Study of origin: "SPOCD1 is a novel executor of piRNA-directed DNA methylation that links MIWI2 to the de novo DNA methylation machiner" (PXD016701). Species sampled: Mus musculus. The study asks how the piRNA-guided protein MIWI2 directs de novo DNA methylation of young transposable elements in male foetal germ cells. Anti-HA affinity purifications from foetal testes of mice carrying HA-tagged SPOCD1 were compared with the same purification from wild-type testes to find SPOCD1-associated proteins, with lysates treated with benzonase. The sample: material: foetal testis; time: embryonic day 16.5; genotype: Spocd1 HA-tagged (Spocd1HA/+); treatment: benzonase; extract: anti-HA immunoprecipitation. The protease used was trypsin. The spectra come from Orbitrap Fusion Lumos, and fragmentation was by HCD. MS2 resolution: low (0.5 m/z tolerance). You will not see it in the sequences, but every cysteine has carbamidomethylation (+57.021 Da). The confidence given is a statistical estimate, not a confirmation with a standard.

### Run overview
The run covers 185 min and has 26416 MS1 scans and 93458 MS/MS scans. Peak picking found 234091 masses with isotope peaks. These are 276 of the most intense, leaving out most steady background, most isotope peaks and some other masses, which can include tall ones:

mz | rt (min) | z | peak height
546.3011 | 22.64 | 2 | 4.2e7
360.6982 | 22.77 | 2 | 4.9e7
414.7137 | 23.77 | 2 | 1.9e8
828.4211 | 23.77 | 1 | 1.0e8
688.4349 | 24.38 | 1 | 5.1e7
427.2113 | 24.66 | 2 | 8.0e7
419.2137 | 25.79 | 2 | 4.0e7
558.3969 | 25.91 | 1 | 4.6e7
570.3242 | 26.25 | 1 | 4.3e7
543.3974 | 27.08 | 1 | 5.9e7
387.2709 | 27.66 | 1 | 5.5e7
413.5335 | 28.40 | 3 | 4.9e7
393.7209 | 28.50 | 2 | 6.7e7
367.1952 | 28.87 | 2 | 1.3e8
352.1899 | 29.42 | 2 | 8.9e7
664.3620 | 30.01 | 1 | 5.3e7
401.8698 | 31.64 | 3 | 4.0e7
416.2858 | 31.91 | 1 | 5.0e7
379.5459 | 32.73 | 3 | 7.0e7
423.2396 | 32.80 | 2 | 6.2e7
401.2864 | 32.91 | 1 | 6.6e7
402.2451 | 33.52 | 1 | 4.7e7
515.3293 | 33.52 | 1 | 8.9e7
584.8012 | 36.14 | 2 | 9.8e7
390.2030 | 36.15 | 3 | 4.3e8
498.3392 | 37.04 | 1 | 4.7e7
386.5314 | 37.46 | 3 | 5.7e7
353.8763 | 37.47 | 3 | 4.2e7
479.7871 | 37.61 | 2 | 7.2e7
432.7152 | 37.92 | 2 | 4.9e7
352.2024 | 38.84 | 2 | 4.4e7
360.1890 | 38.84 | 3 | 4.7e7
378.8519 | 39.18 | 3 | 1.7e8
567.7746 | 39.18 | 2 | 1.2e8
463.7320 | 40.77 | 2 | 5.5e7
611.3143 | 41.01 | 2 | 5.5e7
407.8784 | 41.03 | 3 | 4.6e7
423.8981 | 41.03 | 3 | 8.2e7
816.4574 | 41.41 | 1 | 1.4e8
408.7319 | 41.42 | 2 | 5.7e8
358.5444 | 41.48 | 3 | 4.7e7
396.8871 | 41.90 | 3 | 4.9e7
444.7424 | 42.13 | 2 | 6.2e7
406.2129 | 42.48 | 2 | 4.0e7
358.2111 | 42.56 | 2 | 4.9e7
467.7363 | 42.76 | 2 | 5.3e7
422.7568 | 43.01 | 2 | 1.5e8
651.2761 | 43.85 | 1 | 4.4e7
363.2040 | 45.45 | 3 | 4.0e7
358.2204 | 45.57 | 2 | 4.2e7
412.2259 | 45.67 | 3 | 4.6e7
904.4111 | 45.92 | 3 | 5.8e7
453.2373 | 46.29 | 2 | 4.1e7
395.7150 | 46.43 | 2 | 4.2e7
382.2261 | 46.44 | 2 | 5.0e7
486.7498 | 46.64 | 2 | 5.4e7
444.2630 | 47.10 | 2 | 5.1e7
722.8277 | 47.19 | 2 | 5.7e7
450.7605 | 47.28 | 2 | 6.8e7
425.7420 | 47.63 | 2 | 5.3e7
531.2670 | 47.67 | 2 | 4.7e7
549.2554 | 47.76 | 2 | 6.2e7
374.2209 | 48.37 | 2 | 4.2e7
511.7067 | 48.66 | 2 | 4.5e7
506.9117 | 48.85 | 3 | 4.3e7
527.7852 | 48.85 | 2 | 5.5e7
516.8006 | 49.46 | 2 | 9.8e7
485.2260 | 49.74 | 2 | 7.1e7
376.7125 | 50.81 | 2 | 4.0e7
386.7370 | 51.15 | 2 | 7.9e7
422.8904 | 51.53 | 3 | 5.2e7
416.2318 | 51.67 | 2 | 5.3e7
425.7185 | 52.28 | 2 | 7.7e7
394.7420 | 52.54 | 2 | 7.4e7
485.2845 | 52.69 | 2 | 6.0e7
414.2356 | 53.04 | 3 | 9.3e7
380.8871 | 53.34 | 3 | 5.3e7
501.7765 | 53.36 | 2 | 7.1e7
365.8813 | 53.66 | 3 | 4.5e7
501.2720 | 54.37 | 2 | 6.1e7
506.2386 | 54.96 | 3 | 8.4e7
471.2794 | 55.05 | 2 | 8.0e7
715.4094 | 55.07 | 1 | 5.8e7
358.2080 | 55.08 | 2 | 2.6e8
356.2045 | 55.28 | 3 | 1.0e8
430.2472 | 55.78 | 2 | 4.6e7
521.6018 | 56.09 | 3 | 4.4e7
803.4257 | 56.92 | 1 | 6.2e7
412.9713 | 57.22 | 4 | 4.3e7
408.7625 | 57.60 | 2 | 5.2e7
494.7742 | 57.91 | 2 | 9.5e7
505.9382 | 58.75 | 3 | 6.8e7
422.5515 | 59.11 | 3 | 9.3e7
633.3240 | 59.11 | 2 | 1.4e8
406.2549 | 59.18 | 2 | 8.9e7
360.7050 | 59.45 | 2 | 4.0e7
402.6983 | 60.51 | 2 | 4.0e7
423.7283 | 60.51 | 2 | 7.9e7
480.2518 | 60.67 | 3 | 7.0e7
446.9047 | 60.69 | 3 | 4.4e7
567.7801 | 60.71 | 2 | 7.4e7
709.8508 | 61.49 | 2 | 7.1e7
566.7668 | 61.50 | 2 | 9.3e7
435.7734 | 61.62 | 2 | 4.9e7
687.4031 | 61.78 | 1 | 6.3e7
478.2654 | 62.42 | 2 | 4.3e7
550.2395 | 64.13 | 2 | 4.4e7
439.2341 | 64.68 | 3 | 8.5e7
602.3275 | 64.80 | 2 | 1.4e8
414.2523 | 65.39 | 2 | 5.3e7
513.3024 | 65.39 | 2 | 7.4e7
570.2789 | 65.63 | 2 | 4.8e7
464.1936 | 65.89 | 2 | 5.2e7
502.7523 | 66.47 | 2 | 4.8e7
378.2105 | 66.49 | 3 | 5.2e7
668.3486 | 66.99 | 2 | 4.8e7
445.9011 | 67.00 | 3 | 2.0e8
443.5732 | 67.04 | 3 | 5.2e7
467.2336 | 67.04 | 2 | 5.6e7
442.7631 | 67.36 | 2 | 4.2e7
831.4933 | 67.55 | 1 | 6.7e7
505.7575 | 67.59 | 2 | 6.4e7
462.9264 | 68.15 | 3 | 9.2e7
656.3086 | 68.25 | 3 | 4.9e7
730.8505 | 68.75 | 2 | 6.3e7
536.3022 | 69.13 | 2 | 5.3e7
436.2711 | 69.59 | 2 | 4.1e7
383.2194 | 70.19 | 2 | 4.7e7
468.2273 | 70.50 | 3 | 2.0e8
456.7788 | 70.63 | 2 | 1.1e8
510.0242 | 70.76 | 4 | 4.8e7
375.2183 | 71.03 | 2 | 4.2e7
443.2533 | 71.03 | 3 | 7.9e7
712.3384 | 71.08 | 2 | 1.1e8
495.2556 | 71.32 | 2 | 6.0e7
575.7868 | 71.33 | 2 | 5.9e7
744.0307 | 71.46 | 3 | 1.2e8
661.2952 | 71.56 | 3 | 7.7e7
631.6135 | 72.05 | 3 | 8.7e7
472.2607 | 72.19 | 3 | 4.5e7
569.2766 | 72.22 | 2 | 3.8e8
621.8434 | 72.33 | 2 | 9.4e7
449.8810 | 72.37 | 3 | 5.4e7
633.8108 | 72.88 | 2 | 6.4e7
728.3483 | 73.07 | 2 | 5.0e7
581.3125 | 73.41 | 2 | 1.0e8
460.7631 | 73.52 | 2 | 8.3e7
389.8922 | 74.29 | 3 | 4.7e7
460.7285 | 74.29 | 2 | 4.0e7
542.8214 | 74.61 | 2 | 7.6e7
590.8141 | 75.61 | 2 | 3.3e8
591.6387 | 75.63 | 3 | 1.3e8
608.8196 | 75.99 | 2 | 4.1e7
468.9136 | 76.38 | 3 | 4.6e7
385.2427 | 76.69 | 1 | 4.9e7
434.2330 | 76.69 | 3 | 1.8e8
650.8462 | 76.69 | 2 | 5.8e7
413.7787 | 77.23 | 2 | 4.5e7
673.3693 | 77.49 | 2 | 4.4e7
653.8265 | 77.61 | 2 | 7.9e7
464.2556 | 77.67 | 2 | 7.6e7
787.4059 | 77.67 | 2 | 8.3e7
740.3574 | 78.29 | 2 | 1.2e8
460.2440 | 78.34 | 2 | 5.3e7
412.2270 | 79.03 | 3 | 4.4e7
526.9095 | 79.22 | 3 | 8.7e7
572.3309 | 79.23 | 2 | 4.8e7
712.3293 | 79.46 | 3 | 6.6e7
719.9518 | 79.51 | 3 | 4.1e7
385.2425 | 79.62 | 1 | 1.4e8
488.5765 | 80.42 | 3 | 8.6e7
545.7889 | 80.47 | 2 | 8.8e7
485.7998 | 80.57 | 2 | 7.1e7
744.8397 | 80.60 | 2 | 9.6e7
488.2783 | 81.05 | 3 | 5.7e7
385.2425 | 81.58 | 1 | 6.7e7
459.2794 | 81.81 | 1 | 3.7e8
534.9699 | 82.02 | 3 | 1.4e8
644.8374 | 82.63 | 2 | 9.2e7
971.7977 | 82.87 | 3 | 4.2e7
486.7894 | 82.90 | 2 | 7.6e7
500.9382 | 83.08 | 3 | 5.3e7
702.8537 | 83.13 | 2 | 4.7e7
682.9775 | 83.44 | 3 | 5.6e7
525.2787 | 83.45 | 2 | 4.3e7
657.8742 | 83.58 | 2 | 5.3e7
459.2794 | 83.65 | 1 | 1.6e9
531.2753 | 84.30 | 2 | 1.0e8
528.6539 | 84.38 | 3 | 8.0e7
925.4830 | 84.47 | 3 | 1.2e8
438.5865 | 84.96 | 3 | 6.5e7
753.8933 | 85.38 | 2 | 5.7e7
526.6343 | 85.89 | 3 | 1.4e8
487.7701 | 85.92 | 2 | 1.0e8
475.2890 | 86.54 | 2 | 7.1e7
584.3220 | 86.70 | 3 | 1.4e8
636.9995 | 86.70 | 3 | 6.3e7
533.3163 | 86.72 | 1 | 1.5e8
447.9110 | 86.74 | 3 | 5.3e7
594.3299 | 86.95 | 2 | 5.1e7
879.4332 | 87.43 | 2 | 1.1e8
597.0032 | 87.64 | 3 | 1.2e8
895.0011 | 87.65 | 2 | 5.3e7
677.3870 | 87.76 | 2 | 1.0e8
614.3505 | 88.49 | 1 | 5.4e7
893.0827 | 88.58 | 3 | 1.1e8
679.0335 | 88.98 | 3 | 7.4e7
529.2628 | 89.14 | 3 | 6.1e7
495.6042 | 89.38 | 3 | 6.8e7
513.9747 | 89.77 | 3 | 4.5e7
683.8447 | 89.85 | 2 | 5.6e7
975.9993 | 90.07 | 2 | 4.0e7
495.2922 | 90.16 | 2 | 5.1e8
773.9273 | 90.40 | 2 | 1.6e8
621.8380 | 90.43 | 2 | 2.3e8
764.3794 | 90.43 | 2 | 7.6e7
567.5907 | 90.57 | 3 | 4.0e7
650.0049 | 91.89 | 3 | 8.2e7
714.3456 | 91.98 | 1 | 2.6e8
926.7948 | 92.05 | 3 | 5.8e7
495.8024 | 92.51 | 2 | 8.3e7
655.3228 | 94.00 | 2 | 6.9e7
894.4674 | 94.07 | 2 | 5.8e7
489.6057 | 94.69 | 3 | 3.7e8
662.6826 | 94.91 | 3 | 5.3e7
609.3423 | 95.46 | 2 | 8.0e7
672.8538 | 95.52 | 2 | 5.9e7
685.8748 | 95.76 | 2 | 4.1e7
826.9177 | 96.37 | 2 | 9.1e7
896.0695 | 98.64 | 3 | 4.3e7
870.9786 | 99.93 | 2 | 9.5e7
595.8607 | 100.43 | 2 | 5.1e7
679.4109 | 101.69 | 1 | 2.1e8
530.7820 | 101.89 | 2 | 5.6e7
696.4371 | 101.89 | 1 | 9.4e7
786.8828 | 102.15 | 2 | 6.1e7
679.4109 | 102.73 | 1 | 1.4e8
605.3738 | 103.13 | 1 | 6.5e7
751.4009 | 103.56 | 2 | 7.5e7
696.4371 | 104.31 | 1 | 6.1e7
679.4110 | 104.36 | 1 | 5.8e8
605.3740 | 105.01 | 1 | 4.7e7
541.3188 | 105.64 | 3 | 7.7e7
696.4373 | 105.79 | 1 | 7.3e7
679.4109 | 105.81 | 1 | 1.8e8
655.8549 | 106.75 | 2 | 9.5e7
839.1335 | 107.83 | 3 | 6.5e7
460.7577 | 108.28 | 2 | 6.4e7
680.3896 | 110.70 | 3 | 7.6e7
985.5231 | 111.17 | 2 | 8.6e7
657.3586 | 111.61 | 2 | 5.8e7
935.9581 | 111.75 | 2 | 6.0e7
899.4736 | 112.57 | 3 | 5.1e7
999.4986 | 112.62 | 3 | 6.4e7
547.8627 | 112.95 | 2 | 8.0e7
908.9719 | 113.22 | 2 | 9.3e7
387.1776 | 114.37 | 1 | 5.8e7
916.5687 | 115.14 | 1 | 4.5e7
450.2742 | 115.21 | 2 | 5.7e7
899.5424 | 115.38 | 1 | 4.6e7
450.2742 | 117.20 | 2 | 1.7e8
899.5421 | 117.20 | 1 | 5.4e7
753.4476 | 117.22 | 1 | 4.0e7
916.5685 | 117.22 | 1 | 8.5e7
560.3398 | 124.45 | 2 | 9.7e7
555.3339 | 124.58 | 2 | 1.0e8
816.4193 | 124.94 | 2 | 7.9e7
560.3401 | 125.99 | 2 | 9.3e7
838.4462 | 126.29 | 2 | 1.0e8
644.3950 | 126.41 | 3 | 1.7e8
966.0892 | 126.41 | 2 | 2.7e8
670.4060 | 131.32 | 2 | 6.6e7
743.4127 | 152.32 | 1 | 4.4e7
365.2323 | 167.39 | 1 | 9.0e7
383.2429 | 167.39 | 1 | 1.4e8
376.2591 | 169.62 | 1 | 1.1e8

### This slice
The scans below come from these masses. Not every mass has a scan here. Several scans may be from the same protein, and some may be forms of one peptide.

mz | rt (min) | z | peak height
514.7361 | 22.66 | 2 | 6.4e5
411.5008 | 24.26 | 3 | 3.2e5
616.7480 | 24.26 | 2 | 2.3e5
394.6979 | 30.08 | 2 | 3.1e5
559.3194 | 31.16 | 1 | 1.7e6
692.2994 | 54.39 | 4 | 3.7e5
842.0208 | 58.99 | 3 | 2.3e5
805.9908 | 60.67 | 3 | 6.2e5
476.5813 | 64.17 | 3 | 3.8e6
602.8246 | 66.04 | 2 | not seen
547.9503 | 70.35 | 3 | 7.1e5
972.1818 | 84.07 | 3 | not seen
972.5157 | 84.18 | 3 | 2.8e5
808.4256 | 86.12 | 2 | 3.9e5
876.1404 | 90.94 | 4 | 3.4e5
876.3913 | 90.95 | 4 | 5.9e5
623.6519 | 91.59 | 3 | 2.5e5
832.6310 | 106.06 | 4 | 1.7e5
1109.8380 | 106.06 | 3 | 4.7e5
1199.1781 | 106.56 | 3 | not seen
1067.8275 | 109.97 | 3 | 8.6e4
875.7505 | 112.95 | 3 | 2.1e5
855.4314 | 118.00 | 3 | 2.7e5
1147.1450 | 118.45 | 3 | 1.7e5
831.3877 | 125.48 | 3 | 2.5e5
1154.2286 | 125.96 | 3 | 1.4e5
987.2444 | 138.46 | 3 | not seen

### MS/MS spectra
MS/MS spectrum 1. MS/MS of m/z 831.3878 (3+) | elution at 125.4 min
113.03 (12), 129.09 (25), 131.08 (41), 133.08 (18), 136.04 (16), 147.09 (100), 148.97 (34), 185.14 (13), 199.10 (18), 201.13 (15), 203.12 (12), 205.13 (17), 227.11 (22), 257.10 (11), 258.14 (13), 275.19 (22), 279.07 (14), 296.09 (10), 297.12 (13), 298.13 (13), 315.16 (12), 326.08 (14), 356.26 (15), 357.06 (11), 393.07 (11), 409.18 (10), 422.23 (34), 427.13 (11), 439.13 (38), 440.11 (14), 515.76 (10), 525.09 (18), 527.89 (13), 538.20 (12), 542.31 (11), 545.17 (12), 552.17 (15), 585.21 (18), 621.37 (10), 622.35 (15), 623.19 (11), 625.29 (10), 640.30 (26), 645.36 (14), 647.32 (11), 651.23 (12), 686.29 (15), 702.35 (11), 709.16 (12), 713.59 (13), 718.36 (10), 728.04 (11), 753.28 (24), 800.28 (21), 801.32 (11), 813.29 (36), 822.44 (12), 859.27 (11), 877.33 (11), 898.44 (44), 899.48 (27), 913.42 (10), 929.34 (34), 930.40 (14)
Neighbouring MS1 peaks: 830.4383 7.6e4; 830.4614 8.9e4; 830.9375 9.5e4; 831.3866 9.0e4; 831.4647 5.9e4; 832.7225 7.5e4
Peak identities:
- 147.09: y1 +K
- 275.19: y2 +Q
- 422.23: y3 +F
- 585.21: y4 +Y
- 686.29: y5 +T
- 800.28: y6 +N
- 929.34: y7 +E
- 651.23: y10(2+) +VLC
- 709.16: y11(2+) +D
- 201.13: b2 +LS
- 315.16: b3 +N
- 640.30: b6 +PLD
- 753.28: b7 +I
- 913.42: b8 +C
- 702.35: b12(2+)
- 257.10: y2-H2O
- 258.14: y2-NH3
- 297.12: b3-H2O
- 298.13: b3-NH3
- 622.35: b6-H2O
- 136.04: imm(Y)
- 801.32: y6 13C
- 930.40: y7 13C
Peptide: LSNPLDICYDVLCENTYFQK
How sure: 99%

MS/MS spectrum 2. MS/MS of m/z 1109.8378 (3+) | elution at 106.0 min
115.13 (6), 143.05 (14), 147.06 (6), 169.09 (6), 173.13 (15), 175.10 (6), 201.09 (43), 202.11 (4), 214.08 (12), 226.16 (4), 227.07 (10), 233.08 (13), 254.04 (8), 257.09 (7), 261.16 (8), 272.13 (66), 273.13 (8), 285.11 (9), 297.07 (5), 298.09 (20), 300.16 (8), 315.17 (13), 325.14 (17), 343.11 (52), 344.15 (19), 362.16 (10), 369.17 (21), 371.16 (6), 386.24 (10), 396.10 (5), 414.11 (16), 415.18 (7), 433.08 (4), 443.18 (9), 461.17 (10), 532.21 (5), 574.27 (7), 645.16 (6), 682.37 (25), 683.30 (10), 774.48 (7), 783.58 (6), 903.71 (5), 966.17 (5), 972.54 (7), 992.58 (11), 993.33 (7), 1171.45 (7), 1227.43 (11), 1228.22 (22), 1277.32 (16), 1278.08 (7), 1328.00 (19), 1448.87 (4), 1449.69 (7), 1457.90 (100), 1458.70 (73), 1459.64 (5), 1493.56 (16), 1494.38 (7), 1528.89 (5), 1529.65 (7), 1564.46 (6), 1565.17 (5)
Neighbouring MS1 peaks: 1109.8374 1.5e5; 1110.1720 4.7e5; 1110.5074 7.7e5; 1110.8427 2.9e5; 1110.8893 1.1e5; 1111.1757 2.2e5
Peak identities:
- 175.10: y1 +R
- 645.16: y4 +YCF
- 992.58: y17(2+)
- 1227.43: y22(2+)
- 1277.32: y23(2+) +V
- 1328.00: y24(2+) +T
- 1457.90: y26(2+) +PY
- 1493.56: y27(2+) +A
- 1528.89: y28(2+) +A
- 1564.46: y29(2+) +A
- 201.09: b2 +AE
- 272.13: b3 +A
- 343.11: b4 +A
- 414.11: b5 +A
- 1448.87: y26-H2O(2+)
- 254.04: b3-H2O
- 325.14: b4-H2O
- 396.10: b5-H2O
- 173.13: a2
- 315.17: a4
- 386.24: a5
Peptide: AEAAAPYTVLAQSAPREDGYSDASGFGYCFR
How sure: 90%

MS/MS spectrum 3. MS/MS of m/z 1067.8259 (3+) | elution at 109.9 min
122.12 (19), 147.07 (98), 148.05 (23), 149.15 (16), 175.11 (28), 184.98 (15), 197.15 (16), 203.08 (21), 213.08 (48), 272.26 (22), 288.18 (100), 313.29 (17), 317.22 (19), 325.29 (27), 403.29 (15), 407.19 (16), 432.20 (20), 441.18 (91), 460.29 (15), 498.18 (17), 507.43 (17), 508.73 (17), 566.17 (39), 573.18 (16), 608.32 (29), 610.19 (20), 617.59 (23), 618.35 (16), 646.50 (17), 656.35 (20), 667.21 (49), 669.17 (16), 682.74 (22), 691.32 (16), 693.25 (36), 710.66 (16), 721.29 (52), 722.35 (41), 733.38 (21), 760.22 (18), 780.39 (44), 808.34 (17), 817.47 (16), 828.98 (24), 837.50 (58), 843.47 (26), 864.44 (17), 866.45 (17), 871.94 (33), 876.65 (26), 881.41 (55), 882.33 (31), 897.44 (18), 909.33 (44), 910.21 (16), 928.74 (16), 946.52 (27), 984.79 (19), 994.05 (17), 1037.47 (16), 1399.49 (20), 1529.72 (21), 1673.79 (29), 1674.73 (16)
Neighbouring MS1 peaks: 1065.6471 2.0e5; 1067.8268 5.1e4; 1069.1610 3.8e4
Peak identities:
- 175.11: y1 +R
- 288.18: y2 +L
- 403.29: y3 +D
- 566.17: y4 +Y
- 667.21: y5 +T
- 780.39: y6 +L
- 909.33: y7 +E
- 1037.47: y8 +Q
- 617.59: y10(2+) +PV
- 1673.79: y14
- 837.50: y14(2+)
- 407.19: b3 +RSY
- 608.32: b5 +NS
- 721.29: b6 +I
- 881.41: b7 +C
- 441.18: b7(2+)
- 1399.49: b12
- 984.79: b17(2+)
- 882.33: b7 13C
- 910.21: y7 13C
- 1674.73: y14 13C
Peptide: RSYNSICTTSNDEPDLDPVQELTYDLR
How sure: 99%

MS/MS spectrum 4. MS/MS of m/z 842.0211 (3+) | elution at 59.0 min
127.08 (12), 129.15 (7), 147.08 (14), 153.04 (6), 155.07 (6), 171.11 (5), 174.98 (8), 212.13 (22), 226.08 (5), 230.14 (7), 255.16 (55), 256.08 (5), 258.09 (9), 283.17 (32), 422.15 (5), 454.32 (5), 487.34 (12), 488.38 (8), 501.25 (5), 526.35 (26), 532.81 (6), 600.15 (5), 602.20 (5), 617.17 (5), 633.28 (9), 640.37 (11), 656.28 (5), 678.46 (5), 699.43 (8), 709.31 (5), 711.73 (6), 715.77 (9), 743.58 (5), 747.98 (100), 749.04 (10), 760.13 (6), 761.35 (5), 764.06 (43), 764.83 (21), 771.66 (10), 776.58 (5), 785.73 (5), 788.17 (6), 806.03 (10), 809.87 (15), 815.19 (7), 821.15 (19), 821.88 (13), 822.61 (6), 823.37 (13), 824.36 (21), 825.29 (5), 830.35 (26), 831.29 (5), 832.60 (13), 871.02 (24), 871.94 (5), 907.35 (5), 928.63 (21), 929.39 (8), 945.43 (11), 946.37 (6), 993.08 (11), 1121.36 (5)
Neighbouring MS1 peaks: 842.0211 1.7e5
Peak identities:
- 174.98: y1 +R
- 907.35: y8
- 454.32: y8(2+)
- 699.43: y12(2+)
- 764.06: y13(2+) +E
- 821.15: y14(2+) +D
- 871.02: y15(2+) +V
- 928.63: y16(2+) +D
- 747.98: y19(3+) +PCQ
- 771.66: y20(3+) +A
- 155.07: b2 +GP
- 212.13: b3 +G
- 283.17: b4 +A
- 678.46: b13-H2O(2+)
- 127.08: a2
- 255.16: a4
- 640.37: a7
Peptide: GPGAPCQDVDECSRSPSPCAYGR with an M+1 precursor
How sure: 99%

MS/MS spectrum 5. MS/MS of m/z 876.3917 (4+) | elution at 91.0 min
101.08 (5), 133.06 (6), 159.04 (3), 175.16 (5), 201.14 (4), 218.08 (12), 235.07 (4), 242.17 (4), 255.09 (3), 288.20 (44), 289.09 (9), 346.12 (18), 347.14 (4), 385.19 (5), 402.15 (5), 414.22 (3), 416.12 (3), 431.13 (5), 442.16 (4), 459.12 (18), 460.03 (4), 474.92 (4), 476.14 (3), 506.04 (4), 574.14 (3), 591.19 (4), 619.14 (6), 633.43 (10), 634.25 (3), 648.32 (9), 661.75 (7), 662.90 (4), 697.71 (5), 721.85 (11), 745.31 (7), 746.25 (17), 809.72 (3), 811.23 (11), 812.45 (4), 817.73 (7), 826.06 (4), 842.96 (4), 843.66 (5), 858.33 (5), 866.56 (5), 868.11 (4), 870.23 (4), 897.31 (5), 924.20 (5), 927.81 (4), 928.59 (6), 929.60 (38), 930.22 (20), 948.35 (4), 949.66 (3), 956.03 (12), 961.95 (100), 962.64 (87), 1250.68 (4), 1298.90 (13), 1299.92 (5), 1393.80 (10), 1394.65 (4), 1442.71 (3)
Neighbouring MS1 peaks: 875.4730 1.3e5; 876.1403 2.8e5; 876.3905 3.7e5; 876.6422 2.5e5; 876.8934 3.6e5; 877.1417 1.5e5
Peak identities:
- 175.16: y1 +R
- 288.20: y2 +L
- 648.32: y6
- 811.23: y7 +Y
- 474.92: y8(2+) +H
- 633.43: y11(2+) +PGY
- 661.75: y12(2+) +G
- 826.06: y15(2+) +CPA
- 1393.80: y25(2+)
- 929.60: y25(3+)
- 961.95: y26(3+) +P
- 218.08: b2 +GC
- 346.12: b3 +Q
- 459.12: b4 +L
- 619.14: b5 +C
- 385.19: y3-H2O
- 956.03: y26-H2O(3+)
- 442.16: b4-NH3
- 591.19: a5
- 460.03: b4 13C
Peptide: GCQLCPPYGSEGFREICPAGPGYHYSASDLR with an M+1 precursor
How sure: 99%

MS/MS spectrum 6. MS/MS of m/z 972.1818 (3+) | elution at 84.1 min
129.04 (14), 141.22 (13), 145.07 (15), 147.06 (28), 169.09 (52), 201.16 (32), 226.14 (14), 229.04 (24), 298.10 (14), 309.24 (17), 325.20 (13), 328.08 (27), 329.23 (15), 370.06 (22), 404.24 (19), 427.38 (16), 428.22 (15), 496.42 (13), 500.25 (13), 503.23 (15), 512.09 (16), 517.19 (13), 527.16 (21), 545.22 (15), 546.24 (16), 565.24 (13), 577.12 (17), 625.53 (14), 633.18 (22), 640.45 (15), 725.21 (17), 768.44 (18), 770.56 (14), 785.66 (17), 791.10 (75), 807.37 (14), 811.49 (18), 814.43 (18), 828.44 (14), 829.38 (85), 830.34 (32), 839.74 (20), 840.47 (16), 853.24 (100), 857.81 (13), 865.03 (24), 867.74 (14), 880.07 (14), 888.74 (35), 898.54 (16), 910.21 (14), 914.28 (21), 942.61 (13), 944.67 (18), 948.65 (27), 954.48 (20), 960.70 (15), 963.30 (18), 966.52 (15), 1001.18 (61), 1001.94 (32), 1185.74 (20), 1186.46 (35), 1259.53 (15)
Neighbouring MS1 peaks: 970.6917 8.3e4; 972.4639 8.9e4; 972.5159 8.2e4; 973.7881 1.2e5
Peak identities:
- 828.44: y8
- 577.12: y11(2+) +PAR
- 853.24: y17(2+)
- 888.74: y18(2+) +A
- 1001.18: y20(2+) +PQ
- 1185.74: y24(2+)
- 791.10: y24(3+)
- 1259.53: y25(2+) +F
- 948.65: y29(3+)
- 169.09: b2 +AP
- 545.22: b6
- 914.28: b10
- 546.24: y5-NH3
- 811.49: y8-NH3
- 768.44: b9-H2O
- 141.22: a2
Peptide: APAGTFPGSQPQAPASPSLPARPPAPPPPR
How sure: 90%

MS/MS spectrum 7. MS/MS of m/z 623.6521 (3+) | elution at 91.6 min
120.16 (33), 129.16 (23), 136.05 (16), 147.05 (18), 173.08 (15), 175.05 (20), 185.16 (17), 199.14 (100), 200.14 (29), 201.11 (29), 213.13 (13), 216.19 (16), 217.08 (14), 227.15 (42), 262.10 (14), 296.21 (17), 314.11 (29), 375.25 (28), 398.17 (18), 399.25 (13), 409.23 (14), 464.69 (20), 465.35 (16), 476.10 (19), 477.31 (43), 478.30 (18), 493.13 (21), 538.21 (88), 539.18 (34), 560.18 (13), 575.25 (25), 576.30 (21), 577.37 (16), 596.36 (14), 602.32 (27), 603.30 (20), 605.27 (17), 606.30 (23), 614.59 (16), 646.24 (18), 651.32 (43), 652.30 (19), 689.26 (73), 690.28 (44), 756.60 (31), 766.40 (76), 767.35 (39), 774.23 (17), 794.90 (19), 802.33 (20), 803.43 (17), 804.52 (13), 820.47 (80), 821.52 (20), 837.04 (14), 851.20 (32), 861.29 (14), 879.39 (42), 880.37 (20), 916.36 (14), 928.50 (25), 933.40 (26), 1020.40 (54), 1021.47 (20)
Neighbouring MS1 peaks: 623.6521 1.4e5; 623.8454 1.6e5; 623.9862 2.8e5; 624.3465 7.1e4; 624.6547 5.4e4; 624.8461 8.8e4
Peak identities:
- 175.05: y1 +R
- 262.10: y2 +S
- 375.25: y3 +L
- 538.21: y4 +Y
- 651.32: y5 +I
- 766.40: y6 +D
- 879.39: y7 +L
- 216.19: b2 +SK
- 476.10: b4 +ME
- 575.25: b5 +V
- 646.24: b6 +A
- 861.29: b8 +QS
- 136.05: imm(Y)
- 539.18: y4 13C
- 652.30: y5 13C
- 767.35: y6 13C
- 880.37: y7 13C
Peptide: SKMEVAQSELDIYLSR
How sure: 99%

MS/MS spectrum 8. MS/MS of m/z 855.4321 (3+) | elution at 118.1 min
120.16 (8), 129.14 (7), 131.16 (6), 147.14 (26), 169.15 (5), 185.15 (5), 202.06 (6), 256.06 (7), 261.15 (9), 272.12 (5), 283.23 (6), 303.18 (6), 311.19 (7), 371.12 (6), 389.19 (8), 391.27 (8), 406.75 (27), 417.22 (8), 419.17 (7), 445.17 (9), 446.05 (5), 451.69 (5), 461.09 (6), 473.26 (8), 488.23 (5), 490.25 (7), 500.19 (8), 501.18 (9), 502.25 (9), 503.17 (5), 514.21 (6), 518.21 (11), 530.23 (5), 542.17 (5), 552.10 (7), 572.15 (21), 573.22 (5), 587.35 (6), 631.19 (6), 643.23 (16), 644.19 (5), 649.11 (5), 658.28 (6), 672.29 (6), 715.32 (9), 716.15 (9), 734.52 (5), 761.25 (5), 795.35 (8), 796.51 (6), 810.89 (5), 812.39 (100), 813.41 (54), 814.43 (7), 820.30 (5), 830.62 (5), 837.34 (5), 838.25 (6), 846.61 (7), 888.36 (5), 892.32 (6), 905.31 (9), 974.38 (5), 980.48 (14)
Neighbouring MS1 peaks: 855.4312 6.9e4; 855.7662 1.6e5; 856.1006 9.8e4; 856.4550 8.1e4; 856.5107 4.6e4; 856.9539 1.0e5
Peak identities:
- 147.14: y1 +K
- 261.15: y2 +N
- 389.19: y3 +Q
- 502.25: y4 +L
- 658.28: y6 +GV
- 715.32: y7 +G
- 812.39: y8 +P
- 406.75: y8(2+)
- 202.06: b2 +NS
- 445.17: b5 +SGV
- 905.31: b9
- 820.30: b16(2+)
- 371.12: y3-H2O
- 795.35: y8-NH3
- 514.21: b6-H2O
- 888.36: b9-NH3
- 974.38: b10-H2O
- 417.22: a5
- 120.16: imm(F)
- 813.41: y8 13C
Peptide: NSSGVSPLYSPVSFCGIPGGVLQNK
How sure: 90%

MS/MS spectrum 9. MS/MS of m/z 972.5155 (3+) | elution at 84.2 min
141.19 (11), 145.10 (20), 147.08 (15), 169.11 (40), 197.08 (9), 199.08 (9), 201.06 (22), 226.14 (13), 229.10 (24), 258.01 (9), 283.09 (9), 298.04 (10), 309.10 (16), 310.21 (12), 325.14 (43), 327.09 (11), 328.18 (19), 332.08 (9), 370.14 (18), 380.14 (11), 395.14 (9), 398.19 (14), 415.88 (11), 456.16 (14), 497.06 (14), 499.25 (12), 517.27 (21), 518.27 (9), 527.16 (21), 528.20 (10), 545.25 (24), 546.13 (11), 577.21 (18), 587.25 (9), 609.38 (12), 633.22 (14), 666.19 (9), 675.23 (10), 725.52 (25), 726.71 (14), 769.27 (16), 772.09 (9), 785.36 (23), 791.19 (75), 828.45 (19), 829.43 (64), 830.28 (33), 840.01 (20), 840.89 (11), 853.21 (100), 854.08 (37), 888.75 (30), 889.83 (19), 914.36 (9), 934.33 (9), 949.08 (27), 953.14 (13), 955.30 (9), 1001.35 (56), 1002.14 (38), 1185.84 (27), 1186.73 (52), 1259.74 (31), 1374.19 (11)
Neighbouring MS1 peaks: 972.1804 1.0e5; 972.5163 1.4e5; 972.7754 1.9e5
Peak identities:
- 828.45: y8
- 725.52: y14(2+)
- 769.27: y15(2+) +S
- 853.21: y17(2+) +PA
- 888.75: y18(2+) +A
- 1001.35: y20(2+) +PQ
- 1185.84: y24(2+)
- 791.19: y24(3+)
- 840.01: y25(3+) +F
- 1374.19: y28(2+) +AGT
- 169.11: b2 +AP
- 398.19: b5 +AGT
- 545.25: b6 +F
- 914.36: b10
- 380.14: b5-H2O
- 141.19: a2
- 517.27: a6
- 546.13: b6 13C
Peptide: APAGTFPGSQPQAPASPSLPARPPAPPPPR with an M+1 precursor
How sure: 85%

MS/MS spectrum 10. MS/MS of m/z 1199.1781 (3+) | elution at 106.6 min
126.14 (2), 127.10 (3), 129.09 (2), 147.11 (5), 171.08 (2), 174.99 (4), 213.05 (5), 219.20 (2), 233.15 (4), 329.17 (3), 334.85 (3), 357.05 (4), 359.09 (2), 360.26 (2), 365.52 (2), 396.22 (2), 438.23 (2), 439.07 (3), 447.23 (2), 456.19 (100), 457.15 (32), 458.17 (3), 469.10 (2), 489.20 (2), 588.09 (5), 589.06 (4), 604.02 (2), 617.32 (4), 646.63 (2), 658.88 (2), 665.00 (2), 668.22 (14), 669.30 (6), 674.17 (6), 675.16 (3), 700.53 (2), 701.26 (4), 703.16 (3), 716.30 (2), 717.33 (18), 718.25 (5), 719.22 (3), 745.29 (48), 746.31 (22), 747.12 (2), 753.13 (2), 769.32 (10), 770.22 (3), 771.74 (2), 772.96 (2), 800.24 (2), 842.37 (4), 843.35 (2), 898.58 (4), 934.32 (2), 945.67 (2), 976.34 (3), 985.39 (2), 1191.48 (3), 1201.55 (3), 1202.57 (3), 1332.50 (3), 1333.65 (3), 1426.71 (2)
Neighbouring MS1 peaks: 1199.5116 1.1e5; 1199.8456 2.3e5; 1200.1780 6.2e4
Peak identities:
- 174.99: y1 +R
- 359.09: y3 +PS
- 456.19: y4 +P
- 668.22: y6 +PD
- 769.32: y7 +T
- 985.39: y9 +SE
- 716.30: y13(2+)
- 357.05: b3 +REA
- 617.32: b5 +PY
- 674.17: b6 +G
- 745.29: b7 +A
- 842.37: b8 +P
- 1201.55: b11 +PFD
- 1332.50: b12 +M
- 772.96: b14(2+) +PD
- 438.23: y4-H2O
- 129.09: a1
- 329.17: a3
- 717.33: a7
- 457.15: y4 13C
- 669.30: y6 13C
- 675.16: b6 13C
- 746.31: b7 13C
- 770.22: y7 13C
- 843.35: b8 13C
- 1333.65: b12 13C
Peptide: REAPYGAPPFDMPDFEDDGGPYGESETPDPPSR
How sure: 99%

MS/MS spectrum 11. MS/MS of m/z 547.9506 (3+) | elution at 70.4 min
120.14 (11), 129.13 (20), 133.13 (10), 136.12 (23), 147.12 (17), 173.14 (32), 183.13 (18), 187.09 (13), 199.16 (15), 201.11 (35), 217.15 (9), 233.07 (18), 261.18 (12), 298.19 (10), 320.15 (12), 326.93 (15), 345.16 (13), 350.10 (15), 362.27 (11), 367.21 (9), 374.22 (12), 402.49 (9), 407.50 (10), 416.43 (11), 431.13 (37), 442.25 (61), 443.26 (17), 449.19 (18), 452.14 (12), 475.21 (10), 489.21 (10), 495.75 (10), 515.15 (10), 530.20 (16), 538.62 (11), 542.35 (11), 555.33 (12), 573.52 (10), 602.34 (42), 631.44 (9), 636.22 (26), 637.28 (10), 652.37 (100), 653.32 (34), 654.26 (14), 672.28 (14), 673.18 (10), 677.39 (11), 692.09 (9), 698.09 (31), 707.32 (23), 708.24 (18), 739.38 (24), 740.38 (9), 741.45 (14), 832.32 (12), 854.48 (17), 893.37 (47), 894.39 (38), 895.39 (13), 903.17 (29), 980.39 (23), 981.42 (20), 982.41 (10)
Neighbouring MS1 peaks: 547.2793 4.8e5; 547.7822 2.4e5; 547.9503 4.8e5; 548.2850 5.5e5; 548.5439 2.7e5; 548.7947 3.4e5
Peak identities:
- 345.16: y3 +GLR
- 173.14: y3(2+)
- 442.25: y4 +P
- 555.33: y5 +L
- 652.37: y6 +P
- 739.38: y7 +S
- 672.28: b6
- 832.32: b7 +C
- 903.17: b8 +A
- 452.14: b8(2+)
- 495.75: b9(2+) +S
- 443.26: y4 13C
- 653.32: y6 13C
- 740.38: y7 13C
Peptide: ELRGSECASPLPGLR
How sure: 99%

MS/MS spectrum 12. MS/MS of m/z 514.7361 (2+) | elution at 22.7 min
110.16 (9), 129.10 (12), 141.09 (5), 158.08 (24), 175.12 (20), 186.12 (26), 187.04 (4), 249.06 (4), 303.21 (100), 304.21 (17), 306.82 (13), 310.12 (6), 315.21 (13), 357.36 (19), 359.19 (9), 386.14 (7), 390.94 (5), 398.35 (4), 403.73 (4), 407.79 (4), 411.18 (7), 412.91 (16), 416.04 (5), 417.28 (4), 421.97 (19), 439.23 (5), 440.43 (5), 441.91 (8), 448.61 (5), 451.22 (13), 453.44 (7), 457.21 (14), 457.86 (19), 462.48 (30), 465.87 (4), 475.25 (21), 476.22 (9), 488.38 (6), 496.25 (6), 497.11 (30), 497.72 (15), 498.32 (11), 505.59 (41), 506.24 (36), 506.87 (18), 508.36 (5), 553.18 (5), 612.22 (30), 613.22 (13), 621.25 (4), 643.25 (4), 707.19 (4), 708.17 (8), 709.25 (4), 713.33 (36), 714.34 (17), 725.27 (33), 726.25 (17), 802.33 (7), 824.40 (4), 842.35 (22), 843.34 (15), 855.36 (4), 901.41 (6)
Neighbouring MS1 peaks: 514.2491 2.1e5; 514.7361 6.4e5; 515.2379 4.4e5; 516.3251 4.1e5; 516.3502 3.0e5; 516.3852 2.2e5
Peak identities:
- 304.21: y2 +ER
- 303.21: b3 +SSQ
- 475.25: b5 +TA
- 725.27: b7 +SY
- 462.48: y8-H2O(2+)
- 386.14: b4-H2O
- 457.21: b5-H2O
- 158.08: y1-NH3 or b2-NH3
- 175.12: b2 or y1
- 505.59: p-H2O(2+)
- 476.22: b5 13C
- 726.25: b7 13C
Peptide: SSQTASYER
How sure: 90%

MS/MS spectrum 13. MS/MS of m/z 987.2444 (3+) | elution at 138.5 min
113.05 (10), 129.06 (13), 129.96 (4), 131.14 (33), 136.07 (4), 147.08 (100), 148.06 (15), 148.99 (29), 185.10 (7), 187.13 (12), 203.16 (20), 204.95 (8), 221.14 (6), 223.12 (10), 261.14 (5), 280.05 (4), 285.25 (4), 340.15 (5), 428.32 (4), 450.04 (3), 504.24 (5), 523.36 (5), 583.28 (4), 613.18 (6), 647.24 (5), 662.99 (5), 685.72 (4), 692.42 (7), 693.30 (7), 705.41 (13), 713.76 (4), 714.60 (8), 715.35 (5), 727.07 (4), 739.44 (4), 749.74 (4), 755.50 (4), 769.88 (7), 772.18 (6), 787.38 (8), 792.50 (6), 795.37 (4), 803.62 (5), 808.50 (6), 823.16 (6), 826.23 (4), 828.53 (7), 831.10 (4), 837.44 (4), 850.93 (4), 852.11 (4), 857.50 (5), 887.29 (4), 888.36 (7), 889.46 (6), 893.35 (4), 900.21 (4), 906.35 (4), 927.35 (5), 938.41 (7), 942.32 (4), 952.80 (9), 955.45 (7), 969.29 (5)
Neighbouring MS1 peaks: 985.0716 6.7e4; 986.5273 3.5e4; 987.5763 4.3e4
Peak identities: no ion series assigned
Peptide: none found

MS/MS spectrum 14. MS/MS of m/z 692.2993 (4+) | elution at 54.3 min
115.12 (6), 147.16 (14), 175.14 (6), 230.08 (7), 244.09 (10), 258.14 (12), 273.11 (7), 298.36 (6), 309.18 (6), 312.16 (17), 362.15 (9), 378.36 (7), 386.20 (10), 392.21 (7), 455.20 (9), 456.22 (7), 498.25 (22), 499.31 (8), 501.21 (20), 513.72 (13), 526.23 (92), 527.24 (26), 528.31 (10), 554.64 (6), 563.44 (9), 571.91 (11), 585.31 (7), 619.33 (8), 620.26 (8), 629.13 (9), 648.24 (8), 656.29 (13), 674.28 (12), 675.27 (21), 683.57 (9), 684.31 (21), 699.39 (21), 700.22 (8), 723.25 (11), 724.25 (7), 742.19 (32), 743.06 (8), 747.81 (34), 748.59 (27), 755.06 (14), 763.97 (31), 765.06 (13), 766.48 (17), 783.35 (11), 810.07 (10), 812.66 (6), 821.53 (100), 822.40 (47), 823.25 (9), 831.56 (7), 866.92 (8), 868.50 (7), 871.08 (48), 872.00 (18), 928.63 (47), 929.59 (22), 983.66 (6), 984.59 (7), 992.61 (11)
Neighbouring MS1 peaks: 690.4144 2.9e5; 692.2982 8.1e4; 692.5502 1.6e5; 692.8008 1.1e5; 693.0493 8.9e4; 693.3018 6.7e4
Peak identities:
- 175.14: y1 +R
- 723.25: y6
- 362.15: y6(2+)
- 699.39: y12(2+)
- 763.97: y13(2+) +E
- 821.53: y14(2+) +D
- 871.08: y15(2+) +V
- 928.63: y16(2+) +D
- 992.61: y17(2+) +Q
- 747.81: y19(3+) +PC
- 244.09: b2 +SR
- 455.20: b5 +GPG
- 526.23: b6 +A
- 312.16: b7(2+) +P
- 783.35: b8 +C
- 392.21: b8(2+)
- 513.72: b10(2+) +QD
- 563.44: b11(2+) +V
- 273.11: a3
- 619.33: y11(2+) or y16(3+)
- 527.24: b6 13C
- 724.25: y6 13C
Peptide: SRGPGAPCQDVDECSRSPSPCAYGR
How sure: 99%

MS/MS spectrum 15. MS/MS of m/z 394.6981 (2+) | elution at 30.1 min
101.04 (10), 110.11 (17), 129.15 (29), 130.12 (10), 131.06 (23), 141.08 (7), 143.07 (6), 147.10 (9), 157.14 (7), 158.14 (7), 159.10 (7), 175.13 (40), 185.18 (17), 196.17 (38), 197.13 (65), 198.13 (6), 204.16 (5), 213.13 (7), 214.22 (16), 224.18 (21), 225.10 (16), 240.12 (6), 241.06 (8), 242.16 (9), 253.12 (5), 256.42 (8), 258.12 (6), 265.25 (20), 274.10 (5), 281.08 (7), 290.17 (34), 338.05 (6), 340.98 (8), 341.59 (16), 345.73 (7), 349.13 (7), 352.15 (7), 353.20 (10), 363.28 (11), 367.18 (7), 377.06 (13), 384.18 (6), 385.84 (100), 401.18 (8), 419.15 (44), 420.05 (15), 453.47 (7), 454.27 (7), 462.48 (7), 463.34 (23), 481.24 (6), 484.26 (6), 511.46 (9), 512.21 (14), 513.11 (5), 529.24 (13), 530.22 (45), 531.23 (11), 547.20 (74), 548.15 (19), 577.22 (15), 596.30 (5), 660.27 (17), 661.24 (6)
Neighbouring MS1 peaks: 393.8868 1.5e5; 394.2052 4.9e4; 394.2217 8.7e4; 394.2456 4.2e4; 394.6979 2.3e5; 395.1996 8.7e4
Peak identities:
- 175.13: y1 +R
- 290.17: y2 +D
- 419.15: y3 +E
- 547.20: y5 +AG
- 274.10: y5(2+)
- 660.27: y6 +L
- 242.16: b2 +QL
- 157.14: y1-H2O
- 401.18: y3-H2O
- 529.24: y5-H2O
- 530.22: y5-NH3
- 224.18: b2-H2O
- 352.15: b4-H2O
- 353.20: b4-NH3
- 481.24: b5-H2O
- 596.30: b6-H2O
- 101.04: a1
- 385.84: p-H2O(2+)
- 420.05: y3 13C
- 531.23: y5-NH3 13C
- 548.15: y5 13C
- 661.24: y6 13C
Peptide: QLAGEDR
How sure: 98%

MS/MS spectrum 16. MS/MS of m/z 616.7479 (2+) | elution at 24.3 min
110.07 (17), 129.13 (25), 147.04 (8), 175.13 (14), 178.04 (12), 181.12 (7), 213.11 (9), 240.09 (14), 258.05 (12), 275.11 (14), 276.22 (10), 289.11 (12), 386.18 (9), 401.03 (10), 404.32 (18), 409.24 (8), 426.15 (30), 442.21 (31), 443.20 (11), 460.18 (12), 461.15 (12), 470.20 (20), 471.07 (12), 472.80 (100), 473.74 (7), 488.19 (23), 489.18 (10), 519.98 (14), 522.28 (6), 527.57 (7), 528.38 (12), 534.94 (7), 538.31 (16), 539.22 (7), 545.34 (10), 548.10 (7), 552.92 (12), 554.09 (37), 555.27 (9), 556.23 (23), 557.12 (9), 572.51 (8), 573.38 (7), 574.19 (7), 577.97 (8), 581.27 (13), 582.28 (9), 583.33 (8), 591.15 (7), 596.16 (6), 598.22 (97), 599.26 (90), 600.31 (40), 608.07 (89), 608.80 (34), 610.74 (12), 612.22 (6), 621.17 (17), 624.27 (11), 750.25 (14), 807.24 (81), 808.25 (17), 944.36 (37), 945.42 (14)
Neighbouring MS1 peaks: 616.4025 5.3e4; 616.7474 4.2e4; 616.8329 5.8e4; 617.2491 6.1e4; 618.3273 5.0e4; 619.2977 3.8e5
Peak identities:
- 175.13: y1 +R
- 461.15: y4 +ANT
- 621.17: y5 +C
- 750.25: y6 +E
- 807.24: y7 +G
- 404.32: y7(2+)
- 944.36: y8 +H
- 472.80: y8(2+)
- 289.11: b2 +CQ
- 426.15: b3 +H
- 612.22: b5 +GE
- 608.07: p-H2O(2+)
- 110.07: imm(H)
- 808.25: y7 13C
- 945.42: y8 13C
Peptide: CQHGECANTR
How sure: 99%

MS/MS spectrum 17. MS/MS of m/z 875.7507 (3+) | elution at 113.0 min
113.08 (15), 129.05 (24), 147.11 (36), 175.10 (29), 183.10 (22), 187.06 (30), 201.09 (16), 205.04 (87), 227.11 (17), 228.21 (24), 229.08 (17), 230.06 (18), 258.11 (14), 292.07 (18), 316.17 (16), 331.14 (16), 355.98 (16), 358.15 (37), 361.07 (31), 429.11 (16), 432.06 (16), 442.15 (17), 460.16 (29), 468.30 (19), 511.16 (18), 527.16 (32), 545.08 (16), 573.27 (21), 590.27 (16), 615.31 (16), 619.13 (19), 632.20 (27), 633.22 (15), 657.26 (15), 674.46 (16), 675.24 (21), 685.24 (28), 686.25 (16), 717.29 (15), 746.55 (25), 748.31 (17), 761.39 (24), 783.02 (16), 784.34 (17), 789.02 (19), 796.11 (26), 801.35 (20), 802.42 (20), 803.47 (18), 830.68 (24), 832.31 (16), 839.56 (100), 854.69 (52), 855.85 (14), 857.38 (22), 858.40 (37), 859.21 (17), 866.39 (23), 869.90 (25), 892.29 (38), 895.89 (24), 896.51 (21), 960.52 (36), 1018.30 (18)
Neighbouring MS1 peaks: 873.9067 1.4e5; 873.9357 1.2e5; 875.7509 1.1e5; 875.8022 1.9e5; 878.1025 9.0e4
Peak identities:
- 175.10: y1 +R
- 761.39: y6
- 892.29: y7 +M
- 796.11: y13(2+)
- 839.56: y14(2+) +S
- 895.89: y15(2+) +I
- 960.52: y16(2+) +E
- 1018.30: y17(2+) +D
- 205.04: b2 +M[Oxidation]G
- 292.07: b3 +S
- 615.31: y5-NH3
- 187.06: b2-H2O
- 361.07: b4-H2O
- 460.16: b5-H2O
- 573.27: b6-H2O
- 858.40: b16-H2O(2+)
- 632.20: b12(2+) or y5
- 746.55: y12(2+) or b14(2+)
- 869.90: p-H2O(3+)
Peptide: M[Oxidation]GSSVIDEISVEEVNKMESQLER
How sure: 99%

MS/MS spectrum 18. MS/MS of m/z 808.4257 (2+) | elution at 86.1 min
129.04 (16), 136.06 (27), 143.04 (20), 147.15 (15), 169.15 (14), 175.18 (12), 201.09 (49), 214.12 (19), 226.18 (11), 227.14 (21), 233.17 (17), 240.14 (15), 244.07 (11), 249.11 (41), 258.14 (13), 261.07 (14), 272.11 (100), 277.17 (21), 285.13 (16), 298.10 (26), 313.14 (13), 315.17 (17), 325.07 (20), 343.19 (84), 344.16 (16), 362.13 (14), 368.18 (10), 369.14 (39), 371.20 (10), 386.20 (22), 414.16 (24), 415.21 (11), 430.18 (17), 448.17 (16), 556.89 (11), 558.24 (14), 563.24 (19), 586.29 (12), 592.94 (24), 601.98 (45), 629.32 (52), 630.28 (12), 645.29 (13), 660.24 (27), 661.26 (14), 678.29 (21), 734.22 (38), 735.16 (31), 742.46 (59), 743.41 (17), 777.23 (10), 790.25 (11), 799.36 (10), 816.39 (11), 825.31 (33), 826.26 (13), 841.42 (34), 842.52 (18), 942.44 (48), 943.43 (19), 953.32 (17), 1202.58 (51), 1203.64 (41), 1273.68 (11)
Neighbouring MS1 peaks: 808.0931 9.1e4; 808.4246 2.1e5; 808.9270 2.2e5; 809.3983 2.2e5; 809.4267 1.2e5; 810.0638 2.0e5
Relative to scan 2, this peptide measures about 1711.65 Da lighter. The peaks in common include that scan's b2, b5 and y1. Moved by the same mass, divided by the ion's charge: scan 2's y26(2+) to 601.98 (y11(2+) here).
Peak identities:
- 175.18: y1 +R
- 430.18: y4 +SAP
- 558.24: y5 +Q
- 629.32: y6 +A
- 742.46: y7 +L
- 841.42: y8 +V
- 942.44: y9 +T
- 1202.58: y11 +PY
- 601.98: y11(2+)
- 1273.68: y12 +A
- 201.09: b2 +AE
- 414.16: b5 +AAA
- 325.07: b4-H2O
- 244.07: a3
- 315.17: a4
- 386.20: a5
- 272.11: y2 or b3
- 343.19: y3 or b4
- 799.36: p-H2O(2+)
- 136.06: imm(Y)
- 630.28: y6 13C
- 743.41: y7 13C
- 842.52: y8 13C
- 943.43: y9 13C
- 1203.64: y11 13C
Peptide: AEAAAPYTVLAQSAPR
How sure: 98%

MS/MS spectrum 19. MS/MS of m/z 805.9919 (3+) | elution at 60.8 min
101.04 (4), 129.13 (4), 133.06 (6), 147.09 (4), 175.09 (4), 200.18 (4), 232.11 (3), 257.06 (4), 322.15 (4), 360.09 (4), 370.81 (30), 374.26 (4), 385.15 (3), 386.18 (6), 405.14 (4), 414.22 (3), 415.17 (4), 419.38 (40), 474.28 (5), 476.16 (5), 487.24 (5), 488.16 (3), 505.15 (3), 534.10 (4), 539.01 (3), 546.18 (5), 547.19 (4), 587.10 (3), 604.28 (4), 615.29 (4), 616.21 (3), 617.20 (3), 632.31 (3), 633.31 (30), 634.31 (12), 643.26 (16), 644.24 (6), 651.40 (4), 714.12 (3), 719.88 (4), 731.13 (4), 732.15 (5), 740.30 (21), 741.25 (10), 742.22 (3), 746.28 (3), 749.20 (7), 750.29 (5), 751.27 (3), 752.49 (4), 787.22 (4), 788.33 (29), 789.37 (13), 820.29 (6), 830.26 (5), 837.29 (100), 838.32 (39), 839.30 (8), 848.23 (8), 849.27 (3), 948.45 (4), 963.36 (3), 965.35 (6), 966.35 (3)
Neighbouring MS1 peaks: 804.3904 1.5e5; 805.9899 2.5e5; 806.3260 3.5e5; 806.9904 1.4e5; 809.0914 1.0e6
Peak identities:
- 175.09: y1 +R
- 232.11: y2 +G
- 386.18: y4 +GP
- 546.18: y5 +C
- 643.26: y6 +P
- 740.30: y7 +P
- 370.81: y7(2+)
- 837.29: y8 +P
- 419.38: y8(2+)
- 965.35: y9 +Q
- 505.15: b5
- 749.20: b7 +ED
- 848.23: b8 +V
- 963.36: b9 +D
- 644.24: y6 13C
- 741.25: y7 13C
- 838.32: y8 13C
- 849.27: b8 13C
- 966.35: y9 13C
Peptide: GSACEEDVDECAQQPPPCGPGR
How sure: 99%

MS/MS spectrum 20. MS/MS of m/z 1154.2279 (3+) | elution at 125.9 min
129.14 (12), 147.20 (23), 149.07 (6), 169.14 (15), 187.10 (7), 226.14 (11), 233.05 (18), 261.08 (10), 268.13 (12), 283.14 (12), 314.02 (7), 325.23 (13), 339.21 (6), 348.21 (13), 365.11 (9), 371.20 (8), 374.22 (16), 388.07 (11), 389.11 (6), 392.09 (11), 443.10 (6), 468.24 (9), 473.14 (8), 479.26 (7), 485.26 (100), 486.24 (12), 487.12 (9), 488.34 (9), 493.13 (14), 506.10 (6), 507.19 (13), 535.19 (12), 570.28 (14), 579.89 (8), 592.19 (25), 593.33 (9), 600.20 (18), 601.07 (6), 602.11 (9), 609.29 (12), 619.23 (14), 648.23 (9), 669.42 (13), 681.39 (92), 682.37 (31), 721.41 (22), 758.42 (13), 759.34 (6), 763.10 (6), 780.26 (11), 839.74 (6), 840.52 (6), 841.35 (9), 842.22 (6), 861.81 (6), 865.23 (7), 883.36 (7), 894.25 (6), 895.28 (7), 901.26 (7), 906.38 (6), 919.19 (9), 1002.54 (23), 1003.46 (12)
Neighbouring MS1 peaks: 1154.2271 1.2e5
Peak identities: no ion series assigned
Peptide: no confident match

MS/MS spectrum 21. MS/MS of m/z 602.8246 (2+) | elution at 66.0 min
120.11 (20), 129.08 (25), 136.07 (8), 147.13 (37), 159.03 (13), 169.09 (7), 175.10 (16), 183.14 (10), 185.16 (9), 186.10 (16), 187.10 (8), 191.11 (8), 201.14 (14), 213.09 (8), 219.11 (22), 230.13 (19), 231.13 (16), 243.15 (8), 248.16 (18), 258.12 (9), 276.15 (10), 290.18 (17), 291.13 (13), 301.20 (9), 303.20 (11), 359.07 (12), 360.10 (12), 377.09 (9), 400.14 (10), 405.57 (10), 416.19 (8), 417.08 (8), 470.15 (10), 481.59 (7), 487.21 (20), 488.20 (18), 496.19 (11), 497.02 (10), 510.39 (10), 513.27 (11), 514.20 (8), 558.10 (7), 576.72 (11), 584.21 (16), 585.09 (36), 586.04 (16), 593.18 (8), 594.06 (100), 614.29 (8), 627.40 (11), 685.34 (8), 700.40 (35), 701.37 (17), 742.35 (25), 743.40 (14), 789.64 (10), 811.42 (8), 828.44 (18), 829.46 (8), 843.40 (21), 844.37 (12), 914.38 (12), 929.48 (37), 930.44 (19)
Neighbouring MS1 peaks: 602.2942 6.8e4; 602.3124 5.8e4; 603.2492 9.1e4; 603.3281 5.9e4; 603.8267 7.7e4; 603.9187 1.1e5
Peak identities:
- 175.10: y1 +R
- 303.20: y2 +Q
- 416.19: y3 +L
- 301.20: y5(2+) +NA
- 700.40: y6 +V
- 828.44: y7 +Q
- 929.48: y8 +T
- 276.15: b2 +QF
- 377.09: b3 +T
- 811.42: y7-NH3
- 258.12: b2-H2O
- 359.07: b3-H2O
- 248.16: a2
- 487.21: b4-H2O or y4
- 594.06: p-H2O(2+)
- 120.11: imm(F)
- 701.37: y6 13C
- 829.46: y7 13C
- 930.44: y8 13C
Peptide: QFTQVNALQR
How sure: 99%

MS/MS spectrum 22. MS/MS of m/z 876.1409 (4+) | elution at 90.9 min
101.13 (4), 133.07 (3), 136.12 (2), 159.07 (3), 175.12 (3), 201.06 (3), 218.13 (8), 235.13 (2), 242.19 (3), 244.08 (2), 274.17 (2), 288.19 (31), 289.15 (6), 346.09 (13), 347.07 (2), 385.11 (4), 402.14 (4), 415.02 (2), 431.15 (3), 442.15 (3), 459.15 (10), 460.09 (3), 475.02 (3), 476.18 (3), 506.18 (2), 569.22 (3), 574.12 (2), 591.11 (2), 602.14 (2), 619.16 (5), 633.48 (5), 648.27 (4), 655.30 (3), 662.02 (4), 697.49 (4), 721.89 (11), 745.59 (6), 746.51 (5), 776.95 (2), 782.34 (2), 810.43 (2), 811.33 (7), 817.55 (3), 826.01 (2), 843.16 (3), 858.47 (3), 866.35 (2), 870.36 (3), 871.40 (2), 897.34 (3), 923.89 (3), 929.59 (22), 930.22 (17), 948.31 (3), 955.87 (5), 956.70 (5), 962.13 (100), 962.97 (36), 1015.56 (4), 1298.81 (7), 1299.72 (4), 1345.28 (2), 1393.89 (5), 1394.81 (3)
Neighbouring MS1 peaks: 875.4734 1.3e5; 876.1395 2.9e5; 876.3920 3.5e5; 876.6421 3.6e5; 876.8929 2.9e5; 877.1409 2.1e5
Peak identities:
- 175.12: y1 +R
- 288.19: y2 +L
- 648.27: y6
- 811.33: y7 +Y
- 826.01: y15(2+)
- 1345.28: y24(2+)
- 929.59: y25(3+) +P
- 962.13: y26(3+) +P
- 218.13: b2 +GC
- 346.09: b3 +Q
- 459.15: b4 +L
- 619.16: b5 +C
- 385.11: y3-H2O
- 442.15: b4-NH3
- 602.14: b5-NH3
- 431.15: a4
- 136.12: imm(Y)
- 460.09: b4 13C
Peptide: GCQLCPPYGSEGFREICPAGPGYHYSASDLR
How sure: 99%

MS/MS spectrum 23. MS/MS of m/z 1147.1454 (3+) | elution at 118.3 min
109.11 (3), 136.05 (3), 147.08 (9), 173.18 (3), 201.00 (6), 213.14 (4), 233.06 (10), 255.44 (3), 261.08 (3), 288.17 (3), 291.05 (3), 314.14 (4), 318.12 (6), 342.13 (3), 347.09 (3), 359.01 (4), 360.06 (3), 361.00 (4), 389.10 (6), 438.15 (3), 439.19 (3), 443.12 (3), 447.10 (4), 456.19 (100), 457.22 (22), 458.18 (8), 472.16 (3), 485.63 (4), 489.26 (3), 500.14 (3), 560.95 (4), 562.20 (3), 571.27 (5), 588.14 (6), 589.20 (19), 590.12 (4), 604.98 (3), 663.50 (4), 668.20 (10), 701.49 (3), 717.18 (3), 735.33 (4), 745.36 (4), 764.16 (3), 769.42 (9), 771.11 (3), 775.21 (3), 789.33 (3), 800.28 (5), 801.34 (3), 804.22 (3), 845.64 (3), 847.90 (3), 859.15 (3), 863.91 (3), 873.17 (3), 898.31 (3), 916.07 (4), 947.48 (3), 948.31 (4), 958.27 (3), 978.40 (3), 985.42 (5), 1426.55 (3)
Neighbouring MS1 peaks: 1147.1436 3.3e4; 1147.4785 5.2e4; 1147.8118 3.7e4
Relative to scan 10, the neutral mass is about 156.10 Da lighter. The peaks in common include scan 10's y4, y7 and y9. Shifted by that mass: that scan's b3 to 201.00 (b2 here), b7 to 589.20 (b6 here).
Peak identities:
- 456.19: y4
- 571.27: y5 +D
- 769.42: y7 +TP
- 898.31: y8 +E
- 985.42: y9 +S
- 201.00: b2 +EA
- 589.20: b6
- 342.13: y3-NH3
- 438.15: y4-H2O
- 443.12: b4-H2O
- 500.14: b5-H2O
- 136.05: imm(Y)
- 457.22: y4 13C
- 590.12: b6 13C
Peptide: EAPYGAPPFDMPDFEDDGGPYGESETPDPPSR
How sure: 90%

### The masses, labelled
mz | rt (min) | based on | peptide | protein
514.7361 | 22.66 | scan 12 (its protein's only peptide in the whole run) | SSQTASYER | Ppp1r13l (rests on one peptide)
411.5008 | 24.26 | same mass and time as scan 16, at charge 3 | CQHGECANTR | Ltbp4
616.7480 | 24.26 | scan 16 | CQHGECANTR | Ltbp4
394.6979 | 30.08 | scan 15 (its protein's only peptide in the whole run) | QLAGEDR | Myt1l (rests on one peptide)
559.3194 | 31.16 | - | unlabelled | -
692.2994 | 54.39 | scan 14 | SRGPGAPCQDVDECSRSPSPCAYGR | Ltbp4
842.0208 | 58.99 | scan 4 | GPGAPCQDVDECSRSPSPCAYGR with an M+1 precursor | Ltbp4
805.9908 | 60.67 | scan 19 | GSACEEDVDECAQQPPPCGPGR | Ltbp4
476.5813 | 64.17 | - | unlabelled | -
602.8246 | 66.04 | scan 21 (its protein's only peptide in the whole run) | QFTQVNALQR | Gzf1 (rests on one peptide)
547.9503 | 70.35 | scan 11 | ELRGSECASPLPGLR | Ltbp4
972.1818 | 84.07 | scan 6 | APAGTFPGSQPQAPASPSLPARPPAPPPPR | Ltbp4
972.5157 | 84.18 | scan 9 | APAGTFPGSQPQAPASPSLPARPPAPPPPR with an M+1 precursor | Ltbp4
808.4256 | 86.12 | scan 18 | AEAAAPYTVLAQSAPR | Ltbp4
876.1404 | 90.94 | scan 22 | GCQLCPPYGSEGFREICPAGPGYHYSASDLR | Ltbp4
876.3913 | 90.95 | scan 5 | GCQLCPPYGSEGFREICPAGPGYHYSASDLR with an M+1 precursor | Ltbp4
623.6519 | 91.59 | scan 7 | SKMEVAQSELDIYLSR | Smc4
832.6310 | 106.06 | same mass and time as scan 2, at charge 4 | AEAAAPYTVLAQSAPREDGYSDASGFGYCFR | Ltbp4
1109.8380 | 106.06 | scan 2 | AEAAAPYTVLAQSAPREDGYSDASGFGYCFR | Ltbp4
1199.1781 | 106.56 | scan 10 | REAPYGAPPFDMPDFEDDGGPYGESETPDPPSR | Ltbp4
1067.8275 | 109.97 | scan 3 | RSYNSICTTSNDEPDLDPVQELTYDLR | Wdr11
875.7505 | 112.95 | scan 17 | M[Oxidation]GSSVIDEISVEEVNKMESQLER | Smc4
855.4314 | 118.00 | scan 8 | NSSGVSPLYSPVSFCGIPGGVLQNK | Wdr11
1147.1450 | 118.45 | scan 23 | EAPYGAPPFDMPDFEDDGGPYGESETPDPPSR | Ltbp4
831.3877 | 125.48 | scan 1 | LSNPLDICYDVLCENTYFQK | Wdr11
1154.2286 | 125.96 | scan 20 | unlabelled | -
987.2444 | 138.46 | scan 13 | unlabelled | -

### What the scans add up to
- Scans 1, 3 and 8: 3 peptides of WD repeat-containing protein 11 (Wdr11, Q8K1X1). These scans cover residues 318-344, 396-420 and 958-977 of its 1223 residues.
- Scans 2, 4, 5, 6, 9, 10, 11, 14, 16, 18, 19, 22 and 23: 11 peptides of Latent-transforming growth factor beta-binding protein 4 (Ltbp4, Q8K4G1). These scans cover residues 260-305, 366-375, 442-472, 747-768, 786-810, 1179-1208 and 1504-1536 of its 1666 residues.
- Scans 7 and 17: 2 peptides of Structural maintenance of chromosomes protein 4 (Smc4, Q8CG47). These scans cover residues 495-510 and 761-783 of its 1286 residues.